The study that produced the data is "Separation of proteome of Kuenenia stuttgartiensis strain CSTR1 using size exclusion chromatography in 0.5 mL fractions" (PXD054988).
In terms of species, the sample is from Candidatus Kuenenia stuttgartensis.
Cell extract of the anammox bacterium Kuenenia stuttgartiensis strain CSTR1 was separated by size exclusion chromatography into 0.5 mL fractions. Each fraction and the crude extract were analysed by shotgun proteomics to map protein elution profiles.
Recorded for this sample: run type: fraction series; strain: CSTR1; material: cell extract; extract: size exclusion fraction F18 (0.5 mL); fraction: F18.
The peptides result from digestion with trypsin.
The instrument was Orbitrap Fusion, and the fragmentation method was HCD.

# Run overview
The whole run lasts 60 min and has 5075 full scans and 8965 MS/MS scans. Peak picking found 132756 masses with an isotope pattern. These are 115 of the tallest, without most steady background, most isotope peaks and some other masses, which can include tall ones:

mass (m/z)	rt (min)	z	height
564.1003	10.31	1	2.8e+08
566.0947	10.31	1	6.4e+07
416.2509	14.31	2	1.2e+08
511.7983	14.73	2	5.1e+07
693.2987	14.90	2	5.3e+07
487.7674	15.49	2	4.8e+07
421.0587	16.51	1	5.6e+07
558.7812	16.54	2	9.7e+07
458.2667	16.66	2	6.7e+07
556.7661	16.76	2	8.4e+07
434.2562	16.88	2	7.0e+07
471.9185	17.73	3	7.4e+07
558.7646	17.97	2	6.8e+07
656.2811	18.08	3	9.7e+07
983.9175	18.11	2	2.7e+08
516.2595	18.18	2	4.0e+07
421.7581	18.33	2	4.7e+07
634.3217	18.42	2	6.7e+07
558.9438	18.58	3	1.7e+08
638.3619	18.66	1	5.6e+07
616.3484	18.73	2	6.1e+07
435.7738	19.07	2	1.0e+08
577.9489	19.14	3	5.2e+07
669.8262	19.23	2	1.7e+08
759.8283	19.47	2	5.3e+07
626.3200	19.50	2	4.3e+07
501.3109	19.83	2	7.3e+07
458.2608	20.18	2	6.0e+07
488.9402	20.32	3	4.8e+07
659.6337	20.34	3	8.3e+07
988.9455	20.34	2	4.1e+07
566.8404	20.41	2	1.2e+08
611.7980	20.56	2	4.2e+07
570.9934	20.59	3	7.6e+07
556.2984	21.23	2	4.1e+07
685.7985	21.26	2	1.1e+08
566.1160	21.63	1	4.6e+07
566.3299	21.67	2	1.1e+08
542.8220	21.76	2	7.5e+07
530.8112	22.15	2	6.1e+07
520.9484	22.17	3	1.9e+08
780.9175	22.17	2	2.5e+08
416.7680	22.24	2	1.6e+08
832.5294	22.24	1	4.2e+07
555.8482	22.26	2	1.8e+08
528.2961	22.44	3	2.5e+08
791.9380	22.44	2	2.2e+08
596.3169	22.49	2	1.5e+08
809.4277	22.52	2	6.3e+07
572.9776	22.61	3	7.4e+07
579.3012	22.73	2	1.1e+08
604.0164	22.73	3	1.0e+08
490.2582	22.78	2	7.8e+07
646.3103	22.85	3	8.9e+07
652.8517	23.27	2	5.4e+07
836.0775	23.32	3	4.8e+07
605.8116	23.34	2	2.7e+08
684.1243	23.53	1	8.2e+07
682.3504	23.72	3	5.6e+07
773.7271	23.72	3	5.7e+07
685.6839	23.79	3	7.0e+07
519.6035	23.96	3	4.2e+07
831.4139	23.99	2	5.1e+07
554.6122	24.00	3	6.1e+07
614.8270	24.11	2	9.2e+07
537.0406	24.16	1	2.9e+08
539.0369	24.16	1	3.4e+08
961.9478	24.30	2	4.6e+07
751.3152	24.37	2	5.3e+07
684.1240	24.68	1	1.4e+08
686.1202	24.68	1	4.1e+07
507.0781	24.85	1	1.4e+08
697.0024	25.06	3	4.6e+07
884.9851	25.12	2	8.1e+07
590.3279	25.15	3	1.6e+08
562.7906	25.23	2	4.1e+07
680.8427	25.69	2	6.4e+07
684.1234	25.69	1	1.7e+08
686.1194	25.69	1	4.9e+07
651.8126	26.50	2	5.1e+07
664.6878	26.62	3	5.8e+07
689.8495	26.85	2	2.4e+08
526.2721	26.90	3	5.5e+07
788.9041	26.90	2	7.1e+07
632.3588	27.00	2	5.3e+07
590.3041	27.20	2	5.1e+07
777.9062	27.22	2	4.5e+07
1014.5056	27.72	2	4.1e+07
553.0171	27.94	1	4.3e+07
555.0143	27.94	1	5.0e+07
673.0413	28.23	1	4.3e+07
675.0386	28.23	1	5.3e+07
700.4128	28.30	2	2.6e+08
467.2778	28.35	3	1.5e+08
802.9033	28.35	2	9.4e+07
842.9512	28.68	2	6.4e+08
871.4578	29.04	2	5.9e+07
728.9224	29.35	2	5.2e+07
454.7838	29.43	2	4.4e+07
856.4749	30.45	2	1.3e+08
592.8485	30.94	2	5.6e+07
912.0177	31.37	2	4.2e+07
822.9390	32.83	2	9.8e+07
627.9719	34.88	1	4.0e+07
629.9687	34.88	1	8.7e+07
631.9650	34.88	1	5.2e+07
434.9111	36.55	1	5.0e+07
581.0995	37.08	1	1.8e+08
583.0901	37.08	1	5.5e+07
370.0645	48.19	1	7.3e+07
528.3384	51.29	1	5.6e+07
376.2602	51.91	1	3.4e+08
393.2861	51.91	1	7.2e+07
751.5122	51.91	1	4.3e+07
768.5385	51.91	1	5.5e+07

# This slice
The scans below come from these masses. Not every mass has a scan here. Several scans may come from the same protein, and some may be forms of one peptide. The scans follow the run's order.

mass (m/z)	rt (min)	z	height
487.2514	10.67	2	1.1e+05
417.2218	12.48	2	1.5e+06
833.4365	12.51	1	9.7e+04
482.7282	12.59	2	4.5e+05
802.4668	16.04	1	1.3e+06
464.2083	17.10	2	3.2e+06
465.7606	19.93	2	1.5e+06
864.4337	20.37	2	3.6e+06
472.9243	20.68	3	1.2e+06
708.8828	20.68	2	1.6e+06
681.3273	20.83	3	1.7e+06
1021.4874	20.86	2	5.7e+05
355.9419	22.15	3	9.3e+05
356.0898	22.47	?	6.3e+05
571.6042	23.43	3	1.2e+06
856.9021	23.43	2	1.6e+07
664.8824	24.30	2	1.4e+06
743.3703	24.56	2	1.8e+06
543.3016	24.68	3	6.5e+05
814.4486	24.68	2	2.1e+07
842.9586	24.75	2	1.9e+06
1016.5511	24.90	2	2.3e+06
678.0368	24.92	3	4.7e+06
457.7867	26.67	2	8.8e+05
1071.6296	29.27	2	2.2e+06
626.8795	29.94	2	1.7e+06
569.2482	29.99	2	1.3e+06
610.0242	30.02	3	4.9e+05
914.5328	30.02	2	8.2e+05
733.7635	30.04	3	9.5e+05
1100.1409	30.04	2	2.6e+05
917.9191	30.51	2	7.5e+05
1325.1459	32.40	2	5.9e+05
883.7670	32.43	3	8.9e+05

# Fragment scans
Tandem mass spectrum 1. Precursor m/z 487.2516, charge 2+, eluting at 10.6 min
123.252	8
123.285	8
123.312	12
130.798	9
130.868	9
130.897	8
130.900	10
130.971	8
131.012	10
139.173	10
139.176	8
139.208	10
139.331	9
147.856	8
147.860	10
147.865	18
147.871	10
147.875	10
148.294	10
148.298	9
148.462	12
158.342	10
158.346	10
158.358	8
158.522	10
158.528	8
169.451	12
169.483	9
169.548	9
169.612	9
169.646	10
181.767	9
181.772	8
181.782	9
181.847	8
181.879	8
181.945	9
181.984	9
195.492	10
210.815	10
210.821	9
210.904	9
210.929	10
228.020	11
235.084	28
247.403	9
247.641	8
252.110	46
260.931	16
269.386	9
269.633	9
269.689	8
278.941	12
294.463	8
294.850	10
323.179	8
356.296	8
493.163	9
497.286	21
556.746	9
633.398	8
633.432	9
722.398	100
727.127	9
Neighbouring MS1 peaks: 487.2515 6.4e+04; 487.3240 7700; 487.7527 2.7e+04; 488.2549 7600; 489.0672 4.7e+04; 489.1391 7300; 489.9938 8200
What it could be: not identified

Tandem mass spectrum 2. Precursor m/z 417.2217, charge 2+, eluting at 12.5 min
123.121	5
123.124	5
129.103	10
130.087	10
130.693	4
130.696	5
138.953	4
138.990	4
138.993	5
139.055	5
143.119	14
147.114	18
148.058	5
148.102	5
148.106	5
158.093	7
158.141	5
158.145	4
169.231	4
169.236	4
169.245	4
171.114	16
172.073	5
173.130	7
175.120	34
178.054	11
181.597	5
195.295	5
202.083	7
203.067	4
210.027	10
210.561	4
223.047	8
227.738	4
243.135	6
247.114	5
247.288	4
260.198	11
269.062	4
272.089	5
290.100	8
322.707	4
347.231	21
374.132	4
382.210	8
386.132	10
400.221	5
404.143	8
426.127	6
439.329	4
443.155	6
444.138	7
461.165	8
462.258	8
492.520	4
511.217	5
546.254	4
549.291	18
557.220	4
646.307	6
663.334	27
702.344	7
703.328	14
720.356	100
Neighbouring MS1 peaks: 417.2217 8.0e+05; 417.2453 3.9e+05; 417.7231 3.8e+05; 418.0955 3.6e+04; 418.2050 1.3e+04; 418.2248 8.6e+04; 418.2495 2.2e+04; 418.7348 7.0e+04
What it could be: {"LGNSDSIK": "confident"}
Peak assignments: 129.10 -> y1-H2O; 130.09 -> y1-NH3; 143.12 -> a2; 147.11 -> y1; 171.11 -> b2; 172.07 -> int(GN); 202.08 -> int(NS); 203.07 -> int(SD); 260.20 -> y2; 272.09 -> int(SDS-H2O); 290.10 -> int(SDS); 347.23 -> y3; 374.13 -> int(GNSD); 404.14 -> int(NSDS); 462.26 -> y4; 549.29 -> y5; 557.22 -> b6-NH3; 646.31 -> y6-NH3; 663.33 -> y6; 702.34 -> y7-H2O; 703.33 -> y7-NH3; 720.36 -> y7

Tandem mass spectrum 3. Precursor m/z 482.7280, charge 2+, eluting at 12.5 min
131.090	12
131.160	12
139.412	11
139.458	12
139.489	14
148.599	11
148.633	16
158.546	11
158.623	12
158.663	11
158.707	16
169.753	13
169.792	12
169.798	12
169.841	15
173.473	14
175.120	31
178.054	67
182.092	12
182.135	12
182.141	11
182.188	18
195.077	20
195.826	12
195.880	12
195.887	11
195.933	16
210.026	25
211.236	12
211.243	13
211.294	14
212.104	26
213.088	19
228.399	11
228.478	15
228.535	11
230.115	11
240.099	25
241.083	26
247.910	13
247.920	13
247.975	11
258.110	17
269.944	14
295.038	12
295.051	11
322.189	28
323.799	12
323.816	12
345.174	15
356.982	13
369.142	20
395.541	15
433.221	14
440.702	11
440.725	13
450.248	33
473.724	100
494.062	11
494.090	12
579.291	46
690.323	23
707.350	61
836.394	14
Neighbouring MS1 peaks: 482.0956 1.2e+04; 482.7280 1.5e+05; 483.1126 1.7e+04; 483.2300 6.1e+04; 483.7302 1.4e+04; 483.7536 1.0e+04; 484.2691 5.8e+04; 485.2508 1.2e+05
What it could be: {"QEQEQFR": "confident"}
Peak assignments: 175.12 -> y1; 230.12 -> a2; 240.10 -> b2-H2O; 241.08 -> b2-NH3; 258.11 -> b2; 322.19 -> y2; 345.17 -> y5-H2O++; 369.14 -> b3-NH3; 433.22 -> y3-NH3; 450.25 -> y3; 473.72 -> precursor-H2O++; 579.29 -> y4; 690.32 -> y5-NH3; 707.35 -> y5; 836.39 -> y6

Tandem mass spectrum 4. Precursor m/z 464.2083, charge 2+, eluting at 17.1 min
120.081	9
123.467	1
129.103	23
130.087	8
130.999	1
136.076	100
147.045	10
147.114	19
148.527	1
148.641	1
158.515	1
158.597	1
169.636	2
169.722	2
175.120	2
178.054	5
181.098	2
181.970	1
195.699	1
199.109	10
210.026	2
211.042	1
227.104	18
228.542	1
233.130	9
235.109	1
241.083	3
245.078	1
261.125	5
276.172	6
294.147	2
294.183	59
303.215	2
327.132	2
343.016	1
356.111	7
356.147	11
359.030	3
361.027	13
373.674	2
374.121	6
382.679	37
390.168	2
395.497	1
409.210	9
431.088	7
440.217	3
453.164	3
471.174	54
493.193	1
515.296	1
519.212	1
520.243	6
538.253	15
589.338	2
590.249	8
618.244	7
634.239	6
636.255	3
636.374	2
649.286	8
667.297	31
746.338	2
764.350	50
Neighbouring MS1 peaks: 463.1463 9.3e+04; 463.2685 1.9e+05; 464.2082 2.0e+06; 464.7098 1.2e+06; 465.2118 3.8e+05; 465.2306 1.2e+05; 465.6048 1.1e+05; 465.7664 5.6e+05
What it could be: {"YPEEDFK": "confident"}
Peak assignments: 120.08 -> imm(F); 129.10 -> y1-H2O; 130.09 -> y1-NH3; 136.08 -> imm(Y); 147.11 -> y1; 199.11 -> int(PE-CO); 227.10 -> int(PE); 233.13 -> a2; 245.08 -> int(ED); 261.13 -> b2; 276.17 -> y2-H2O; 294.18 -> y2; 356.11 -> int(EED-H2O); 356.15 -> int(PEE); 373.67 -> y6-H2O++; 374.12 -> int(EED); 382.68 -> y6++; 390.17 -> b3; 409.21 -> y3; 471.17 -> int(PEED); 519.21 -> b4; 520.24 -> y4-H2O; 538.25 -> y4; 618.24 -> int(PEEDF); 634.24 -> b5; 649.29 -> y5-H2O; 667.30 -> y5; 746.34 -> y6-H2O; 764.35 -> y6

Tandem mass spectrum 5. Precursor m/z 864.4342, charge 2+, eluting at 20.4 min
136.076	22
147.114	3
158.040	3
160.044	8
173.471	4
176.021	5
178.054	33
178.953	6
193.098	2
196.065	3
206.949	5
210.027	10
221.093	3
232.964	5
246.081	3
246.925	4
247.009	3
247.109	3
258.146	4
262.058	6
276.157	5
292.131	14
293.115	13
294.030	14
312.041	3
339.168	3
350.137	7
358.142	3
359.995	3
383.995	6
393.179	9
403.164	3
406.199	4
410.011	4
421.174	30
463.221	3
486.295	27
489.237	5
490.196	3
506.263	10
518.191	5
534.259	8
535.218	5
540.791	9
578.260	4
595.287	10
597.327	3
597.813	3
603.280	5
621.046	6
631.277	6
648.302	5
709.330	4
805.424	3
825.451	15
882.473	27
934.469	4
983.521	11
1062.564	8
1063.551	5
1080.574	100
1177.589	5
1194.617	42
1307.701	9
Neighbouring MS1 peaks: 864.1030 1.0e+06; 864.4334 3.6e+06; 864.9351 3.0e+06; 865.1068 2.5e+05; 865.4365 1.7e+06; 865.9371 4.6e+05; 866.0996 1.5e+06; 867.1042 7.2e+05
What it could be: {"AGYEINPTGPNQPIEK": "confident"}
Peak assignments: 136.08 -> imm(Y); 147.11 -> y1; 193.10 -> int(GY-CO); 221.09 -> int(GY); 258.15 -> y2-H2O; 276.16 -> y2; 292.13 -> b3; 293.12 -> int(YE); 350.14 -> int(GYE); 393.18 -> a4; 403.16 -> b4-H2O; 406.20 -> int(YEI); 421.17 -> b4; 463.22 -> int(GYEI); 486.30 -> y4; 506.26 -> a5; 534.26 -> b5; 540.79 -> y10++; 595.29 -> int(PTGPNQ); 597.33 -> y5-NH3; 597.81 -> y11++; 631.28 -> b6-NH3; 648.30 -> b6; 825.45 -> y7; 882.47 -> y8; 983.52 -> y9; 1062.56 -> y10-H2O; 1063.55 -> y10-NH3; 1080.57 -> y10; 1177.59 -> y11-NH3; 1194.62 -> y11; 1307.70 -> y12

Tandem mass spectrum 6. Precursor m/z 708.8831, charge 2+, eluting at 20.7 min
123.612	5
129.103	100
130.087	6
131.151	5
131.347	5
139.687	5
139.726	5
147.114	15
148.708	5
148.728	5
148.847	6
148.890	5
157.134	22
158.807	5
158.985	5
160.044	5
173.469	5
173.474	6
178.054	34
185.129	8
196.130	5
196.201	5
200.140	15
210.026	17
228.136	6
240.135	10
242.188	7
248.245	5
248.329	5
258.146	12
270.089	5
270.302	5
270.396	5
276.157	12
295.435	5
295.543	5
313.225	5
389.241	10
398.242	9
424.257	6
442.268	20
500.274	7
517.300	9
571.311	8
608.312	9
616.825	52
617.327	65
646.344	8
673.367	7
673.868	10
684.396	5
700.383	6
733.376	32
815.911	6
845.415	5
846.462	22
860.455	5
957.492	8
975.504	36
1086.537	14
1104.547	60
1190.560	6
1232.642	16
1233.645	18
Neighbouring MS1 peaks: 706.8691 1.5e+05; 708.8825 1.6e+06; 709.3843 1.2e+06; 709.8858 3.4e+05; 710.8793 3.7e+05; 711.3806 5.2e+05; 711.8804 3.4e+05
What it could be: {"ALKEELSEQLEK": "confident"}
Peak assignments: 129.10 -> y1-H2O; 130.09 -> y1-NH3; 147.11 -> y1; 157.13 -> a2; 185.13 -> b2; 242.19 -> int(LK); 258.15 -> y2-H2O; 276.16 -> y2; 313.23 -> b3; 389.24 -> y3; 424.26 -> b4-H2O; 442.27 -> b4; 500.27 -> y4-NH3; 517.30 -> y4; 571.31 -> b5; 608.31 -> y10-NH3++; 616.83 -> y10++; 617.33 -> y10++ M+1; 646.34 -> y5; 673.37 -> y11++; 673.87 -> y11++ M+1; 684.40 -> b6; 733.38 -> y6; 846.46 -> y7; 957.49 -> y8-H2O; 975.50 -> y8; 1086.54 -> y9-H2O; 1104.55 -> y9; 1232.64 -> y10; 1233.65 -> y10 M+1

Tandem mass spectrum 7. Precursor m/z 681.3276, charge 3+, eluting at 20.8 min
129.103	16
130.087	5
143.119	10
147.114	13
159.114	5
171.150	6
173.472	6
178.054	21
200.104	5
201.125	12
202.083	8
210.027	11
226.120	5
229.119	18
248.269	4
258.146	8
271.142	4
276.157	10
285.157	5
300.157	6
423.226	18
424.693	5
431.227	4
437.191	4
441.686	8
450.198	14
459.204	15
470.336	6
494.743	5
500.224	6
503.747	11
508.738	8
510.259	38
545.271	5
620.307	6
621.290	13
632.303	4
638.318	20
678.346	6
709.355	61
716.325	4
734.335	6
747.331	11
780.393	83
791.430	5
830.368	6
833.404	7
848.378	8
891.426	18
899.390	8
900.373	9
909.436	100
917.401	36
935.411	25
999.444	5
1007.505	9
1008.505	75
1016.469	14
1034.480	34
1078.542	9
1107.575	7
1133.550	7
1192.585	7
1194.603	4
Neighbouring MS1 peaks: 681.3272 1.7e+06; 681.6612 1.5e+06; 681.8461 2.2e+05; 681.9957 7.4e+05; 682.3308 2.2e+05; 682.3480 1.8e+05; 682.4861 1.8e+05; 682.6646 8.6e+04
What it could be: {"SNKTNSDTSVVEAAQSFEK": "confident"}
Peak assignments: 129.10 -> y1-H2O; 130.09 -> y1-NH3; 147.11 -> y1; 200.10 -> int(AQ); 201.13 -> int(VE-CO); 202.08 -> b2; 229.12 -> int(VE); 258.15 -> y2-H2O; 271.14 -> int(AAQ); 276.16 -> y2; 300.16 -> int(VEA); 423.23 -> y3; 424.69 -> b8++; 431.23 -> b4; 459.20 -> b9-H2O++; 508.74 -> b10-H2O++; 510.26 -> y4; 545.27 -> b5; 620.31 -> y5-H2O; 621.29 -> y5-NH3; 632.30 -> b6; 638.32 -> y5; 709.36 -> y6; 747.33 -> b7; 780.39 -> y7; 830.37 -> b8-H2O; 848.38 -> b8; 891.43 -> y8-H2O; 909.44 -> y8; 917.40 -> b9-H2O; 935.41 -> b9; 1008.51 -> y9; 1016.47 -> b10-H2O; 1034.48 -> b10; 1107.58 -> y10; 1133.55 -> b11; 1194.60 -> y11

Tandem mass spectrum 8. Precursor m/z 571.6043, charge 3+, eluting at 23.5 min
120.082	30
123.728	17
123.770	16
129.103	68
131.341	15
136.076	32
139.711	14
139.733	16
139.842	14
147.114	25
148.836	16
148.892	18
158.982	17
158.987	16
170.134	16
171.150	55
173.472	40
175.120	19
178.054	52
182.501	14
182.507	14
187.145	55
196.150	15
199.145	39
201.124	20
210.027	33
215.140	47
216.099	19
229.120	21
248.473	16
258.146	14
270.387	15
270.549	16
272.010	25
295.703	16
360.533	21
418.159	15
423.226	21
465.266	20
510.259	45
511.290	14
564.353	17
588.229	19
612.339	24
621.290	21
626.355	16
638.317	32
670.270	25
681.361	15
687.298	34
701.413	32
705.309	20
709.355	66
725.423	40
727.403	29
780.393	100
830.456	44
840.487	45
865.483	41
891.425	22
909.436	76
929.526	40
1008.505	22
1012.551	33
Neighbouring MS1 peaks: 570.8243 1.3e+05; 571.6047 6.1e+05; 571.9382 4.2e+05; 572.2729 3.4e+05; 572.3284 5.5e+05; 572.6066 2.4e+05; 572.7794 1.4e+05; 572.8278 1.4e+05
Relative to scan 7, the neutral mass is about 329.17 Da lighter. Recurring here: scan 7's y1, y3, y4, y5, y6, y7, y8 and y9. Moved by the same mass: that scan's b5 to 216.10 (b2 here), b7 to 418.16 (b4 here), b10 to 705.31 (b7 here).
What it could be: {"TNSDTSVVEAAQSFEK": "confident"}
Peak assignments: 120.08 -> imm(F); 129.10 -> y1-H2O; 147.11 -> y1; 216.10 -> b2; 258.15 -> y2-H2O; 418.16 -> b4; 423.23 -> y3; 510.26 -> y4; 588.23 -> b6-H2O; 621.29 -> y5-NH3; 638.32 -> y5; 687.30 -> b7-H2O; 705.31 -> b7; 709.36 -> y6; 780.39 -> y7; 891.43 -> y8-H2O; 909.44 -> y8; 1008.51 -> y9

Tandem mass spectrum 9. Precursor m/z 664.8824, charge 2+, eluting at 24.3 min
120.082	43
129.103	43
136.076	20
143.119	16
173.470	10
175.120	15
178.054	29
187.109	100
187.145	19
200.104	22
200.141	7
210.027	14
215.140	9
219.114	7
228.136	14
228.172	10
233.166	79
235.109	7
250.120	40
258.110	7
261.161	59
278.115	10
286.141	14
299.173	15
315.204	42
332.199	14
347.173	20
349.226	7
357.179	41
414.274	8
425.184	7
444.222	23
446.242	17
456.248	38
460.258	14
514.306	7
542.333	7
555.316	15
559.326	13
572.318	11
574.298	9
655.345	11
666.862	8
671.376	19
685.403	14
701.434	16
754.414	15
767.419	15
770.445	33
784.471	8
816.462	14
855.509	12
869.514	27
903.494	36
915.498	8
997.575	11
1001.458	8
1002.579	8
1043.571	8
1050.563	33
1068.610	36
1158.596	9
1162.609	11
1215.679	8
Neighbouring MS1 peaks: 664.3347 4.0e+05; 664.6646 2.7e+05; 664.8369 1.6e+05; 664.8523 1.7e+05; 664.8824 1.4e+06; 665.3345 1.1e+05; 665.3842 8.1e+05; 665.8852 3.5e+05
What it could be: {"IFAQVVEQVKPA": "confident"}
Peak assignments: 120.08 -> imm(F); 187.11 -> y2; 200.10 -> int(AQ); 200.14 -> int(QV-CO); 219.11 -> int(FA); 228.14 -> int(QV); 228.17 -> int(VK); 233.17 -> a2; 258.11 -> int(EQ); 261.16 -> b2; 299.17 -> int(AQV); 315.20 -> y3; 332.20 -> b3; 347.17 -> int(FAQ); 357.18 -> int(VEQ); 414.27 -> y4; 446.24 -> int(FAQV); 456.25 -> int(QVVE); 460.26 -> b4; 542.33 -> y5; 559.33 -> b5; 671.38 -> y6; 770.45 -> y7; 869.51 -> y8; 915.50 -> b8; 997.58 -> y9; 1068.61 -> y10; 1215.68 -> y11

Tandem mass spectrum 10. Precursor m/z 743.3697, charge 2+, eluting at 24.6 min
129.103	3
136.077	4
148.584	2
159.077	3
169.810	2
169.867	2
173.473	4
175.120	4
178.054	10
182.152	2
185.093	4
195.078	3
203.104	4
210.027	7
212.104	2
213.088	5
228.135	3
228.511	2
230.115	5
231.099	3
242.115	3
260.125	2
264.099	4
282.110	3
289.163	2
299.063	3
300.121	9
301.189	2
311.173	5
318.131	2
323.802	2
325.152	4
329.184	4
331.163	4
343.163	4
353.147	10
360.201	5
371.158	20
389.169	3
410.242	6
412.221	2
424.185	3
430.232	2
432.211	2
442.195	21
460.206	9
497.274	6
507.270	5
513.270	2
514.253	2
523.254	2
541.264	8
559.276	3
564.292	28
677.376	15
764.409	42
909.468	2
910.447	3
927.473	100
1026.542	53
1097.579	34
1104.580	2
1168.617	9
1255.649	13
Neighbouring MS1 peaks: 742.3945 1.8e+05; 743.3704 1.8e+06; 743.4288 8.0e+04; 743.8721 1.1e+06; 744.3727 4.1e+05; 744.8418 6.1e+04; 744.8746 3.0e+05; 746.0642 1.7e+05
What it could be: {"ETSAAVYSLGFANR": "confident"}
Peak assignments: 136.08 -> imm(Y); 159.08 -> int(SA); 175.12 -> y1; 203.10 -> a2; 212.10 -> int(SAA-H2O); 213.09 -> b2-H2O; 230.12 -> int(SAA); 231.10 -> b2; 242.12 -> int(TSA-H2O); 260.13 -> int(TSA); 289.16 -> y2; 300.12 -> b3-H2O; 318.13 -> b3; 329.18 -> int(SAAV); 331.16 -> int(TSAA); 360.20 -> y3; 371.16 -> b4-H2O; 389.17 -> b4; 432.21 -> a5; 442.20 -> b5-H2O; 460.21 -> b5; 507.27 -> y4; 541.26 -> b6-H2O; 559.28 -> b6; 564.29 -> y5; 677.38 -> y6; 764.41 -> y7; 909.47 -> y8-H2O; 910.45 -> y8-NH3; 927.47 -> y8; 1026.54 -> y9; 1097.58 -> y10; 1168.62 -> y11; 1255.65 -> y12

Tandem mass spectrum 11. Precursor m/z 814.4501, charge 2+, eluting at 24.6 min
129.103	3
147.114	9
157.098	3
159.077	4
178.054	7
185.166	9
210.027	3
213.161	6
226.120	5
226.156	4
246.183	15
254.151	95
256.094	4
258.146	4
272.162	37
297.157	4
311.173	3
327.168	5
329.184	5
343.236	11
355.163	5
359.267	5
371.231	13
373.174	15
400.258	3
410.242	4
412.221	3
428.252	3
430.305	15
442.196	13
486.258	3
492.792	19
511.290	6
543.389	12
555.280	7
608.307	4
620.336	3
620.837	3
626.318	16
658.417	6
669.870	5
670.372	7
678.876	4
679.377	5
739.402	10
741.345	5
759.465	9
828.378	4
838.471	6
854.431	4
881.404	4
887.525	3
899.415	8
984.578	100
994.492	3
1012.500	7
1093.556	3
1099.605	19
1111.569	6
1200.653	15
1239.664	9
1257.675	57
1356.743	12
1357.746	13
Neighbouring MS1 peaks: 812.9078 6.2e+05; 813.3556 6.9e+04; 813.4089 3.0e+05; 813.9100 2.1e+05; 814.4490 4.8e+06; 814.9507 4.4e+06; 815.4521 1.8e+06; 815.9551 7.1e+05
What it could be: {"GTIVGTDPQTDIAIVK": "confident"}
Peak assignments: 129.10 -> y1-H2O; 147.11 -> y1; 157.10 -> int(VG); 159.08 -> b2; 185.17 -> int(IV-CO); 213.16 -> int(IV); 226.12 -> int(PQ); 246.18 -> y2; 254.15 -> b3-H2O; 258.15 -> int(VGT); 272.16 -> b3; 327.17 -> int(PQT); 343.24 -> a4; 359.27 -> y3; 371.23 -> b4; 373.17 -> int(VGTD); 400.26 -> a5; 410.24 -> b5-H2O; 428.25 -> b5; 430.31 -> y4; 442.20 -> int(TDPQ); 492.79 -> y9++; 511.29 -> b6-H2O; 543.39 -> y5; 555.28 -> int(PQTDI); 620.34 -> y12-H2O++; 620.84 -> y12-H2O++ M+1; 626.32 -> b7-H2O; 658.42 -> y6; 669.87 -> y13-H2O++; 670.37 -> y13-H2O++ M+1; 678.88 -> y13++; 679.38 -> y13++ M+1; 759.47 -> y7; 887.53 -> y8; 984.58 -> y9; 1099.61 -> y10; 1200.65 -> y11; 1239.66 -> y12-H2O; 1257.68 -> y12; 1356.74 -> y13; 1357.75 -> y13 M+1

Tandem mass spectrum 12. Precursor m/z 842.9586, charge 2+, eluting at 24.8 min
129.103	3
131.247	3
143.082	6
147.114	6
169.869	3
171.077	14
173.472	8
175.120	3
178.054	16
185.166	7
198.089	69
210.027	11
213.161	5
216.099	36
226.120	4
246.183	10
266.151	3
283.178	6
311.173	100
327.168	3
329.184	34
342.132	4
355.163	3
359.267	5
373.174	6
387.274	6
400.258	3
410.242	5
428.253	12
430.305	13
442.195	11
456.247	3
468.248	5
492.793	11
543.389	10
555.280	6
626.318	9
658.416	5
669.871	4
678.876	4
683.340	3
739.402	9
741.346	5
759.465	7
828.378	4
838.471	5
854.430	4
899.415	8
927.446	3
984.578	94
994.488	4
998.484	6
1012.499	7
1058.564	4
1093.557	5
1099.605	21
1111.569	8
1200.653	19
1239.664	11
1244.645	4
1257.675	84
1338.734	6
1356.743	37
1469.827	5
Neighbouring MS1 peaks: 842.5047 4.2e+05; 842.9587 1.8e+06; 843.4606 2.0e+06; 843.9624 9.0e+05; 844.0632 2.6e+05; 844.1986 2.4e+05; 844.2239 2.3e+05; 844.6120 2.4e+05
Against scan 11, the neutral mass is about 57.02 Da heavier. Recurring here: that scan's y7, y9, y9++, y10, y11, y12, y13 and y13++. Moved by the same mass: scan 11's b2 to 216.10, b3 to 329.18, b4 to 428.25.
What it could be: {"[Carbamidomethyl]-GTIVGTDPQTDIAIVK": "tentative"}
Peak assignments: 129.10 -> y1-H2O; 147.11 -> y1; 185.17 -> int(IV-CO); 198.09 -> b2-H2O; 213.16 -> int(IV); 216.10 -> b2; 226.12 -> int(PQ); 246.18 -> y2; 311.17 -> b3-H2O; 327.17 -> int(PQT); 329.18 -> b3; 359.27 -> y3; 373.17 -> int(VGTD); 400.26 -> a4; 410.24 -> b4-H2O; 428.25 -> b4; 430.31 -> y4; 442.20 -> int(TDPQ); 492.79 -> y9++; 543.39 -> y5; 555.28 -> int(PQTDI); 626.32 -> int(PQTDIA); 658.42 -> y6; 669.87 -> y13-H2O++; 678.88 -> y13++; 683.34 -> b7-H2O; 759.47 -> y7; 984.58 -> y9; 1099.61 -> y10; 1200.65 -> y11; 1239.66 -> y12-H2O; 1257.68 -> y12; 1338.73 -> y13-H2O; 1356.74 -> y13; 1469.83 -> y14

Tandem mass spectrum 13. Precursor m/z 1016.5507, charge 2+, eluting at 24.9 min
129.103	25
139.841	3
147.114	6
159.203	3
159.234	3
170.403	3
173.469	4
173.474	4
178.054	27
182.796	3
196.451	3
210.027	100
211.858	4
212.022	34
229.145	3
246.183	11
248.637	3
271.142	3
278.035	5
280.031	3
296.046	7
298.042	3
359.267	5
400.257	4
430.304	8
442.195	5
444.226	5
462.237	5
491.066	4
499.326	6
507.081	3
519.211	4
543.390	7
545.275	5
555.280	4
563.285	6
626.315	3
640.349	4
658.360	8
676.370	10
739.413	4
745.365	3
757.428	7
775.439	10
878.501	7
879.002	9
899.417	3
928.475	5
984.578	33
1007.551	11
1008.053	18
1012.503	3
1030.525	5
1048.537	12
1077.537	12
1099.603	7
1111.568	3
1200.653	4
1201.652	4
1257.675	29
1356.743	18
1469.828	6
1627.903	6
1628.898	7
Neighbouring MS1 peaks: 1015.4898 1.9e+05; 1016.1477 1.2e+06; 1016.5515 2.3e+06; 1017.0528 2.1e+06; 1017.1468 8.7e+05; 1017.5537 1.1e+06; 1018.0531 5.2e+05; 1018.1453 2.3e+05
Relative to scan 11, this peptide measures about 404.20 Da heavier. Recurring here: that scan's y3, y4, y5, y9, y10, y11, y12 and y13. Shifted by that mass: that scan's b2 to 563.29 (b5 here), b3 to 676.37 (b6 here), b4 to 775.44 (b7 here).
What it could be: {"EFKGTIVGTDPQTDIAIVK": "confident"}
Peak assignments: 129.10 -> y1-H2O; 147.11 -> y1; 246.18 -> y2; 359.27 -> y3; 400.26 -> int(KGTI); 430.30 -> y4; 442.20 -> int(TDPQ); 444.23 -> b4-H2O; 462.24 -> b4; 543.39 -> y5; 545.28 -> b5-H2O; 555.28 -> int(PQTDI); 563.29 -> b5; 626.32 -> int(PQTDIA); 658.36 -> b6-H2O; 676.37 -> b6; 745.37 -> b14++; 757.43 -> b7-H2O; 775.44 -> b7; 878.50 -> y17++; 879.00 -> y17++ M+1; 984.58 -> y9; 1007.55 -> precursor-H2O++; 1008.05 -> precursor-NH3++; 1030.53 -> b10-H2O; 1048.54 -> b10; 1099.60 -> y10; 1200.65 -> y11; 1201.65 -> y11 M+1; 1257.68 -> y12; 1356.74 -> y13; 1469.83 -> y14; 1627.90 -> y16; 1628.90 -> y16 M+1

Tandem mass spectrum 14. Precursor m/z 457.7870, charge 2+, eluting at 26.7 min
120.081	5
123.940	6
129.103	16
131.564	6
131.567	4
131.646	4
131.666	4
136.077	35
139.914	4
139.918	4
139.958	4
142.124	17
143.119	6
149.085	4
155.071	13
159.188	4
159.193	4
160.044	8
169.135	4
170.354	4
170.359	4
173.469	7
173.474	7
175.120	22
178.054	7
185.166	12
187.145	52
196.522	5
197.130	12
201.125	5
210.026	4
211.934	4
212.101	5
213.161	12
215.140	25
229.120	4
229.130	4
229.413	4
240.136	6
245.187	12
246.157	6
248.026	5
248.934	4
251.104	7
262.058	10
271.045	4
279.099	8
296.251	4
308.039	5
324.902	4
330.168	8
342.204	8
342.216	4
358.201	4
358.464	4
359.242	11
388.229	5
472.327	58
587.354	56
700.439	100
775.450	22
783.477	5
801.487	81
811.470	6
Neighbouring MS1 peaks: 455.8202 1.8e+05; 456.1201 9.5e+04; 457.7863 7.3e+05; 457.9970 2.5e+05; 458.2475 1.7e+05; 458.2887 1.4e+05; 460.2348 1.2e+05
What it could be: {"ITLDLLAR": "confident"}
Peak assignments: 175.12 -> y1; 187.15 -> a2; 197.13 -> b2-H2O; 201.13 -> int(LD-CO); 215.14 -> b2; 229.12 -> int(LD); 229.13 -> y2-NH3; 246.16 -> y2; 330.17 -> int(TLD); 342.20 -> int(LDL); 342.22 -> y3-NH3; 359.24 -> y3; 472.33 -> y4; 587.35 -> y5; 700.44 -> y6; 783.48 -> y7-H2O; 801.49 -> y7

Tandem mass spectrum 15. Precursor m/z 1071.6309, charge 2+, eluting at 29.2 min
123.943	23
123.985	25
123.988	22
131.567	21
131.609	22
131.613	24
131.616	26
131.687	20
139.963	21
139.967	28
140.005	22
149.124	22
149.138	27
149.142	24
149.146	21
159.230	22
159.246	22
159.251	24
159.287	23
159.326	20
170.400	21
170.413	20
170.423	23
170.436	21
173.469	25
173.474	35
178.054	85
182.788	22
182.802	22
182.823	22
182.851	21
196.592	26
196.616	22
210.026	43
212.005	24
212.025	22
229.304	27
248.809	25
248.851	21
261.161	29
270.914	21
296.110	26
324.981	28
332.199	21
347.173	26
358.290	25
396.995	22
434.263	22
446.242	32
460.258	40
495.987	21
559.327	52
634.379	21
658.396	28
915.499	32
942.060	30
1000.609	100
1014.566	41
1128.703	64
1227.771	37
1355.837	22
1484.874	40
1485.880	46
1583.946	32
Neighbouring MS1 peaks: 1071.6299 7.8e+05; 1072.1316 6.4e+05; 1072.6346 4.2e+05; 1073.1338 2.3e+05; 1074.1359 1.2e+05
Against scan 9, this peptide measures about 813.50 Da heavier. Shared peaks include scan 9's b2, b3, b4, b5 and b8. Moved by the same mass: scan 9's y2 to 1000.61 (y10 here), y3 to 1128.70 (y11 here), y4 to 1227.77 (y12 here), y5 to 1355.84 (y13 here), y6 to 1484.87 (y14 here).
What it could be: {"IFAQVVEQVKPAVVSITSVK": "confident"}
Peak assignments: 261.16 -> b2; 332.20 -> b3; 347.17 -> int(FAQ); 434.26 -> y4; 446.24 -> int(FAQV); 460.26 -> b4; 559.33 -> b5; 634.38 -> y6; 658.40 -> b6; 915.50 -> b8; 1000.61 -> y10; 1014.57 -> b9; 1128.70 -> y11; 1227.77 -> y12; 1355.84 -> y13; 1484.87 -> y14; 1485.88 -> y14 M+1; 1583.95 -> y15

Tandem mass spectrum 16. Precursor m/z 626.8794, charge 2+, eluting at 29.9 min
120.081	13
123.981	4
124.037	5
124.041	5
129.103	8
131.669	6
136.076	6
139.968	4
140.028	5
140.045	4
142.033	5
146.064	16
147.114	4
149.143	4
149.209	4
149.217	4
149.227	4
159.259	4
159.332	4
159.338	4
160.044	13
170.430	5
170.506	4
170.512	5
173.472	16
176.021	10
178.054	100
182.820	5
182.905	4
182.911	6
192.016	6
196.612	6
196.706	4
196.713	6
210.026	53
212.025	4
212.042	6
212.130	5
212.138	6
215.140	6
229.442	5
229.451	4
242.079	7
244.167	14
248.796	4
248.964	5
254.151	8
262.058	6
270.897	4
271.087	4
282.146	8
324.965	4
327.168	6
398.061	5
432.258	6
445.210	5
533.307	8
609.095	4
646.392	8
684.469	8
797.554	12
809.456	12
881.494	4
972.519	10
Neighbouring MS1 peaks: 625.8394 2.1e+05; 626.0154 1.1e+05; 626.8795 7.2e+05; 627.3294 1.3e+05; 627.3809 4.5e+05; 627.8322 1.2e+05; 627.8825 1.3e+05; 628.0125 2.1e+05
What it could be: unidentified

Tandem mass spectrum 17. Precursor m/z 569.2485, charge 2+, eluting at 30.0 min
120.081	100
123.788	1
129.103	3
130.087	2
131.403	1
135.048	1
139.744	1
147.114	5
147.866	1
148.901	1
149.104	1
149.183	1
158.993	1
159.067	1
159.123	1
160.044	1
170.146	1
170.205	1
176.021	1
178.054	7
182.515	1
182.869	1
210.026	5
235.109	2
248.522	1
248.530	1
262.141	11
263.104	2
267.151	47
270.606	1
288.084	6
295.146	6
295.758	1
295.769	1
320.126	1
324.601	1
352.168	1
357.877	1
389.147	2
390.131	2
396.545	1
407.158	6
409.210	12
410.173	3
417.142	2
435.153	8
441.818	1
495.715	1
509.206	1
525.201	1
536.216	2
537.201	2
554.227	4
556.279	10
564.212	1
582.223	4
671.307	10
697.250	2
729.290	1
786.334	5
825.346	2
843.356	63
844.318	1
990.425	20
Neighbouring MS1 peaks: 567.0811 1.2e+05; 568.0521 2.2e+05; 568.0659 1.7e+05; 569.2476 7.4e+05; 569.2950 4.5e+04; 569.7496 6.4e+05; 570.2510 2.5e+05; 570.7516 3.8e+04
What it could be: {"FFGDDFFDK": "confident"}
Peak assignments: 120.08 -> imm(F); 129.10 -> y1-H2O; 130.09 -> y1-NH3; 147.11 -> y1; 235.11 -> int(DF-CO); 262.14 -> y2; 263.10 -> int(DF); 267.15 -> a2; 288.08 -> int(GDD); 295.15 -> b2; 320.13 -> int(FGD); 352.17 -> b3; 409.21 -> y3; 410.17 -> int(DFF); 435.15 -> int(FGDD); 495.72 -> y8++; 525.20 -> int(DDFF); 554.23 -> a5; 556.28 -> y4; 564.21 -> b5-H2O; 582.22 -> b5; 671.31 -> y5; 729.29 -> b6; 786.33 -> y6; 825.35 -> y7-H2O; 843.36 -> y7; 990.43 -> y8

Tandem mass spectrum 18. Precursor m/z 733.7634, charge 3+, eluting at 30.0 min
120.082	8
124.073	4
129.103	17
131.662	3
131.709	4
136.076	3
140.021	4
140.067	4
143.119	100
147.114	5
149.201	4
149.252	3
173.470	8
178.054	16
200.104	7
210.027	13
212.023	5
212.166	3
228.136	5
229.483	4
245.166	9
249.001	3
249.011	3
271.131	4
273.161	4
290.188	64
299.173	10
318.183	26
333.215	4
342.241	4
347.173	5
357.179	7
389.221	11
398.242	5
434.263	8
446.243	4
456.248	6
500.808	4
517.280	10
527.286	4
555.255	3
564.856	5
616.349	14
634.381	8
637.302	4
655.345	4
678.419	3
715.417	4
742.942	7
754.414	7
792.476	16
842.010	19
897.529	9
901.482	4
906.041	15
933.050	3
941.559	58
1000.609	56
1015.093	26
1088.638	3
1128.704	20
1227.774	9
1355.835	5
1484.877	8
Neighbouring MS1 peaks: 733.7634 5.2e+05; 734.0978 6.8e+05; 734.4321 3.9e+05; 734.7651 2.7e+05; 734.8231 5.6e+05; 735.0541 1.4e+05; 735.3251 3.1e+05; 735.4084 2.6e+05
Relative to scan 15, this peptide measures about 57.02 Da heavier. Recurring here: that scan's y4, y6, y10, y11, y12, y13 and y14. Moved by the same mass: scan 15's b2 to 318.18, b3 to 389.22, b4 to 517.28, b5 to 616.35, b6 to 715.42.
What it could be: {"[Carbamidomethyl]-IFAQVVEQVKPAVVSITSVK": "leaning"}
Peak assignments: 120.08 -> imm(F); 129.10 -> y1-H2O; 143.12 -> a1; 147.11 -> y1; 200.10 -> int(AQ); 228.14 -> int(QV); 290.19 -> a2; 299.17 -> int(AQV); 318.18 -> b2; 333.22 -> y3; 347.17 -> int(FAQ); 357.18 -> int(VEQ); 389.22 -> b3; 398.24 -> int(AQVV); 434.26 -> y4; 446.24 -> int(FAQV); 456.25 -> int(QVVE); 500.81 -> y10++; 517.28 -> b4; 564.86 -> y11++; 616.35 -> b5; 634.38 -> y6; 678.42 -> y13++; 715.42 -> b6; 742.94 -> y14++; 792.48 -> y15++; 842.01 -> y16++; 897.53 -> y17-NH3++; 906.04 -> y17++; 933.05 -> y18-NH3++; 941.56 -> y18++; 1000.61 -> y10; 1015.09 -> y19++; 1128.70 -> y11; 1227.77 -> y12; 1355.84 -> y13; 1484.88 -> y14

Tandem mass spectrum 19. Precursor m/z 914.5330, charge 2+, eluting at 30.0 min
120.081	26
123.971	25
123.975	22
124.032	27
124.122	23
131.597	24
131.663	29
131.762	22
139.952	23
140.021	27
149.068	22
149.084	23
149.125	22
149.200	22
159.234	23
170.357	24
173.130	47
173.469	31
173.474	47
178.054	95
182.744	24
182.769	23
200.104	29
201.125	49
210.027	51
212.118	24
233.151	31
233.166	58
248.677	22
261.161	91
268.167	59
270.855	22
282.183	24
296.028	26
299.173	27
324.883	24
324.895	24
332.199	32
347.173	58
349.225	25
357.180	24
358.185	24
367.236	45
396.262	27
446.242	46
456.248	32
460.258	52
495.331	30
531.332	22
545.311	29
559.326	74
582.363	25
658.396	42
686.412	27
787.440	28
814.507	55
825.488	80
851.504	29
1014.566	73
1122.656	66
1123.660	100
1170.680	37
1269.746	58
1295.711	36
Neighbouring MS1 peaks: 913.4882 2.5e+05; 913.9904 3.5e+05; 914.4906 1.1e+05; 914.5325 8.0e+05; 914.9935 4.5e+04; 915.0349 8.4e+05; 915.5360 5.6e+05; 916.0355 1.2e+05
Compared with scan 15, this peptide measures about 314.20 Da lighter. The peaks in common include scan 15's b2, b3, b4, b5, b6 and b9. Shifted by that mass: that scan's y10 to 686.41 (y7 here), y11 to 814.51 (y8 here), y14 to 1170.68 (y11 here), y15 to 1269.75 (y12 here).
What it could be: {"IFAQVVEQVKPAVVSIT": "confident"}
Peak assignments: 120.08 -> imm(F); 233.15 -> y2; 233.17 -> a2; 261.16 -> b2; 268.17 -> int(PAV); 299.17 -> int(AQV); 332.20 -> b3; 347.17 -> int(FAQ); 357.18 -> int(VEQ); 367.24 -> int(PAVV); 396.26 -> int(VKPA); 446.24 -> int(FAQV); 456.25 -> int(QVVE); 460.26 -> b4; 531.33 -> a5; 559.33 -> b5; 658.40 -> b6; 686.41 -> y7; 787.44 -> b7; 814.51 -> y8; 1014.57 -> b9; 1170.68 -> y11; 1269.75 -> y12

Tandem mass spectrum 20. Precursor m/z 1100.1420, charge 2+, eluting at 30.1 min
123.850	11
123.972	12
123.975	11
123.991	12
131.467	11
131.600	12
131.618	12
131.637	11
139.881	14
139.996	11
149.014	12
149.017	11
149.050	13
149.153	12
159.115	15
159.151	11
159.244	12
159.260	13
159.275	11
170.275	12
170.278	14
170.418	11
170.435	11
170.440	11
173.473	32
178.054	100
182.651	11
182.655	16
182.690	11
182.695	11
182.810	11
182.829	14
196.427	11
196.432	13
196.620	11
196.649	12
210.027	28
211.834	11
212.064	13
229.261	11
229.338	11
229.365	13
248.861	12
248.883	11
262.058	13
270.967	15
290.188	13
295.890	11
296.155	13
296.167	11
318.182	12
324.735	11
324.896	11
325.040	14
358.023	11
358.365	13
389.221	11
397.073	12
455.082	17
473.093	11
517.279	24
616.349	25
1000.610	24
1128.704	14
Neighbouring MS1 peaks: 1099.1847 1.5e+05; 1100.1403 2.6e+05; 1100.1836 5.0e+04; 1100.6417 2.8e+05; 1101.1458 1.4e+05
What it could be: {"[Carbamidomethyl]-IFAQVVEQVKPAVVSITSVK": "tentative"}
Peak assignments: 290.19 -> a2; 318.18 -> b2; 389.22 -> b3; 517.28 -> b4; 616.35 -> b5; 1000.61 -> y10; 1128.70 -> y11

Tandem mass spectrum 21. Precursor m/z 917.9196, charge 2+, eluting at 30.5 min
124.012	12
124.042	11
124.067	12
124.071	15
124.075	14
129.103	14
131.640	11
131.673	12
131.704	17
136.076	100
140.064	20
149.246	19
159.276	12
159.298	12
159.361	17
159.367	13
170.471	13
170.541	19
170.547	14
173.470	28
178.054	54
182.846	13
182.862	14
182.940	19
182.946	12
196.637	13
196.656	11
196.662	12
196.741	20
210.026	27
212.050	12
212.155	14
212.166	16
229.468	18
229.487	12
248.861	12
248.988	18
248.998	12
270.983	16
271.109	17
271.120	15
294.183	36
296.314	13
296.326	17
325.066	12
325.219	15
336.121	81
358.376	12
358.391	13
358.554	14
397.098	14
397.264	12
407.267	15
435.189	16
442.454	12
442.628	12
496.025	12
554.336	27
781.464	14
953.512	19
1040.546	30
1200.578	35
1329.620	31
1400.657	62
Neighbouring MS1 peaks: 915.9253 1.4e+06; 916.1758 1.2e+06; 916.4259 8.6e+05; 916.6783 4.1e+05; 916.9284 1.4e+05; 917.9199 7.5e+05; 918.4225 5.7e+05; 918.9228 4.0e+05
What it could be: {"DGYVAEC[Carbamidomethyl]SGDNIFIFK": "confident"}
Peak assignments: 129.10 -> y1-H2O; 136.08 -> imm(Y); 294.18 -> y2; 336.12 -> b3; 407.27 -> y3; 435.19 -> b4; 554.34 -> y4; 781.46 -> y6; 953.51 -> y8; 1040.55 -> y9; 1200.58 -> y10; 1329.62 -> y11; 1400.66 -> y12

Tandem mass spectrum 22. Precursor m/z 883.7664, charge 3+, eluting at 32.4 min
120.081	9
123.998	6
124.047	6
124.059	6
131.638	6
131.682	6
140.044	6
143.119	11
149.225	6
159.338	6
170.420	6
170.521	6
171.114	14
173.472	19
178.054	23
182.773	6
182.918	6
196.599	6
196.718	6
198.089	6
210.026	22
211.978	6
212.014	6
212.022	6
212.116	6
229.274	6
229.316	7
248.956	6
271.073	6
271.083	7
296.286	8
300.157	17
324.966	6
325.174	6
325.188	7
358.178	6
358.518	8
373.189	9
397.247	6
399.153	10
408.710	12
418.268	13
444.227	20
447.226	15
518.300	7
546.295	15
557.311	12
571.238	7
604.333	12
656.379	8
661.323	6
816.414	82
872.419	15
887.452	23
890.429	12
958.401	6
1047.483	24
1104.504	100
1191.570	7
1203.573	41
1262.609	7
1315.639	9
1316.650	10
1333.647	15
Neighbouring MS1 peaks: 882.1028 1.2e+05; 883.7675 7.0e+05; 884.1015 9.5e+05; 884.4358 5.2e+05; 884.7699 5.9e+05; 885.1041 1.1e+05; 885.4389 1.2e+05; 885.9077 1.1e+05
What it could be: {"GIEFVDGTAPGFAAIVGC[Carbamidomethyl]APDADTAVK": "confident"}
Peak assignments: 120.08 -> imm(F); 143.12 -> a2; 171.11 -> b2; 300.16 -> b3; 373.19 -> int(APGF); 399.15 -> int(PDAD); 408.71 -> y8++; 418.27 -> y4; 444.23 -> y9++; 447.23 -> b4; 518.30 -> a5; 546.30 -> b5; 557.31 -> int(PGFAAI); 571.24 -> int(PDADTA); 604.33 -> y6; 661.32 -> b6; 816.41 -> y8; 872.42 -> b9-H2O; 887.45 -> y9; 890.43 -> b9; 1047.48 -> y10; 1104.50 -> y11; 1191.57 -> b12; 1203.57 -> y12; 1262.61 -> b13; 1315.64 -> b14-H2O; 1316.65 -> y13; 1333.65 -> b14

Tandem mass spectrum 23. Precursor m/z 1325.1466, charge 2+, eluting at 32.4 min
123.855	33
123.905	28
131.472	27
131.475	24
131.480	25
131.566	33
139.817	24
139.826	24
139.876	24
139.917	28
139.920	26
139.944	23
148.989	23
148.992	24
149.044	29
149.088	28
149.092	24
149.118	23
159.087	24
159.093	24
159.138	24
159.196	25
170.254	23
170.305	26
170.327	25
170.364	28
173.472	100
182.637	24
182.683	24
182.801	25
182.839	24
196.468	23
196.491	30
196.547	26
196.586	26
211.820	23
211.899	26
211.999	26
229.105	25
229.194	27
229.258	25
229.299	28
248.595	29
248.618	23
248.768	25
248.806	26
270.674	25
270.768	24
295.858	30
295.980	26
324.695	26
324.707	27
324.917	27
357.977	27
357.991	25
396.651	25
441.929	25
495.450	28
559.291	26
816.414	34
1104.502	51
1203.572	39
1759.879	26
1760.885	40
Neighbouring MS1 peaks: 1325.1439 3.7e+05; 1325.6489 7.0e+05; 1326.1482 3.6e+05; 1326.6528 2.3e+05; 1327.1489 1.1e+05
Same neutral mass as scan 22, at another charge and at about the same time. Recurring here: that scan's y8, y11 and y12.
What it could be: {"GIEFVDGTAPGFAAIVGC[Carbamidomethyl]APDADTAVK": "tentative"}
Peak assignments: 816.41 -> y8; 1104.50 -> y11; 1203.57 -> y12; 1759.88 -> y18; 1760.89 -> y18 M+1

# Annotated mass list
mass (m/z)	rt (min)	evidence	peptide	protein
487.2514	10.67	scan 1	unknown	-
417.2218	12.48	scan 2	LGNSDSIK	degP
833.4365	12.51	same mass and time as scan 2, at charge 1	LGNSDSIK	degP
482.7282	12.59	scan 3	QEQEQFR	degP
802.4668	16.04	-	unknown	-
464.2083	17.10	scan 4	YPEEDFK	degP
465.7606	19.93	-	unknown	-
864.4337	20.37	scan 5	AGYEINPTGPNQPIEK	acsB
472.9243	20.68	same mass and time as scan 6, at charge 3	ALKEELSEQLEK	acsB
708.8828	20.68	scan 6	ALKEELSEQLEK	acsB
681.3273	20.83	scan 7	SNKTNSDTSVVEAAQSFEK	degP
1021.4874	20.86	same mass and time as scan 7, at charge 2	SNKTNSDTSVVEAAQSFEK	degP
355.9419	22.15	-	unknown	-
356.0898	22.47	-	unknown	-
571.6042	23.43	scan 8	TNSDTSVVEAAQSFEK	degP
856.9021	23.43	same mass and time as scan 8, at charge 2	TNSDTSVVEAAQSFEK	degP
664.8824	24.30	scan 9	IFAQVVEQVKPA	degP
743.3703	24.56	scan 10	ETSAAVYSLGFANR	acsB
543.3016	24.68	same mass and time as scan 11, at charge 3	GTIVGTDPQTDIAIVK	degP
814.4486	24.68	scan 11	GTIVGTDPQTDIAIVK	degP
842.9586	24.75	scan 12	[Carbamidomethyl]-GTIVGTDPQTDIAIVK (uncertain)	degP, if the peptide is right
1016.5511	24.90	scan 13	EFKGTIVGTDPQTDIAIVK	degP
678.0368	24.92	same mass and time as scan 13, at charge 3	EFKGTIVGTDPQTDIAIVK	degP
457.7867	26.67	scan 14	ITLDLLAR	ilvE
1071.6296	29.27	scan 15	IFAQVVEQVKPAVVSITSVK	degP
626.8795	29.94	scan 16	unknown	-
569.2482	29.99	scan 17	FFGDDFFDK	degP
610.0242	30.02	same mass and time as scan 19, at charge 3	IFAQVVEQVKPAVVSIT	degP
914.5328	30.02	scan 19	IFAQVVEQVKPAVVSIT	degP
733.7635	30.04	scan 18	[Carbamidomethyl]-IFAQVVEQVKPAVVSITSVK (uncertain)	degP, if the peptide is right
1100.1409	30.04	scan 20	[Carbamidomethyl]-IFAQVVEQVKPAVVSITSVK (only a guess)	degP, if the peptide is right
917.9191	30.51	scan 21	DGYVAEC[Carbamidomethyl]SGDNIFIFK	ilvE
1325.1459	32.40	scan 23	GIEFVDGTAPGFAAIVGC[Carbamidomethyl]APDADTAVK (uncertain)	acsB, if the peptide is right
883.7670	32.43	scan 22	GIEFVDGTAPGFAAIVGC[Carbamidomethyl]APDADTAVK	acsB

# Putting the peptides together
- Scans 2, 3, 4, 7, 8, 9, 11, 13, 15, 17 and 19: 11 peptides of Probable periplasmic serine endoprotease DegP-like (degP, Q1Q2D9, Kuenenia stuttgartiensis). These scans cover residues 35-73, 98-104, 109-117, 123-129, 168-186 and 197-204 of its 512 residues. Scans 12, 18 and 20 may belong here too.
- Scans 5, 6, 10 and 22: 4 peptides of CO-methylating acetyl-CoA synthase (acsB, Q1PYY9, Kuenenia stuttgartiensis). These scans cover residues 133-159, 205-218, 537-552 and 672-683 of its 727 residues. Scan 23 may belong here too.
- Scans 14 and 21: 2 peptides of Branched-chain-amino-acid aminotransferase (ilvE, Q1Q504, Kuenenia stuttgartiensis). These scans cover residues 179-194 and 271-278 of its 285 residues.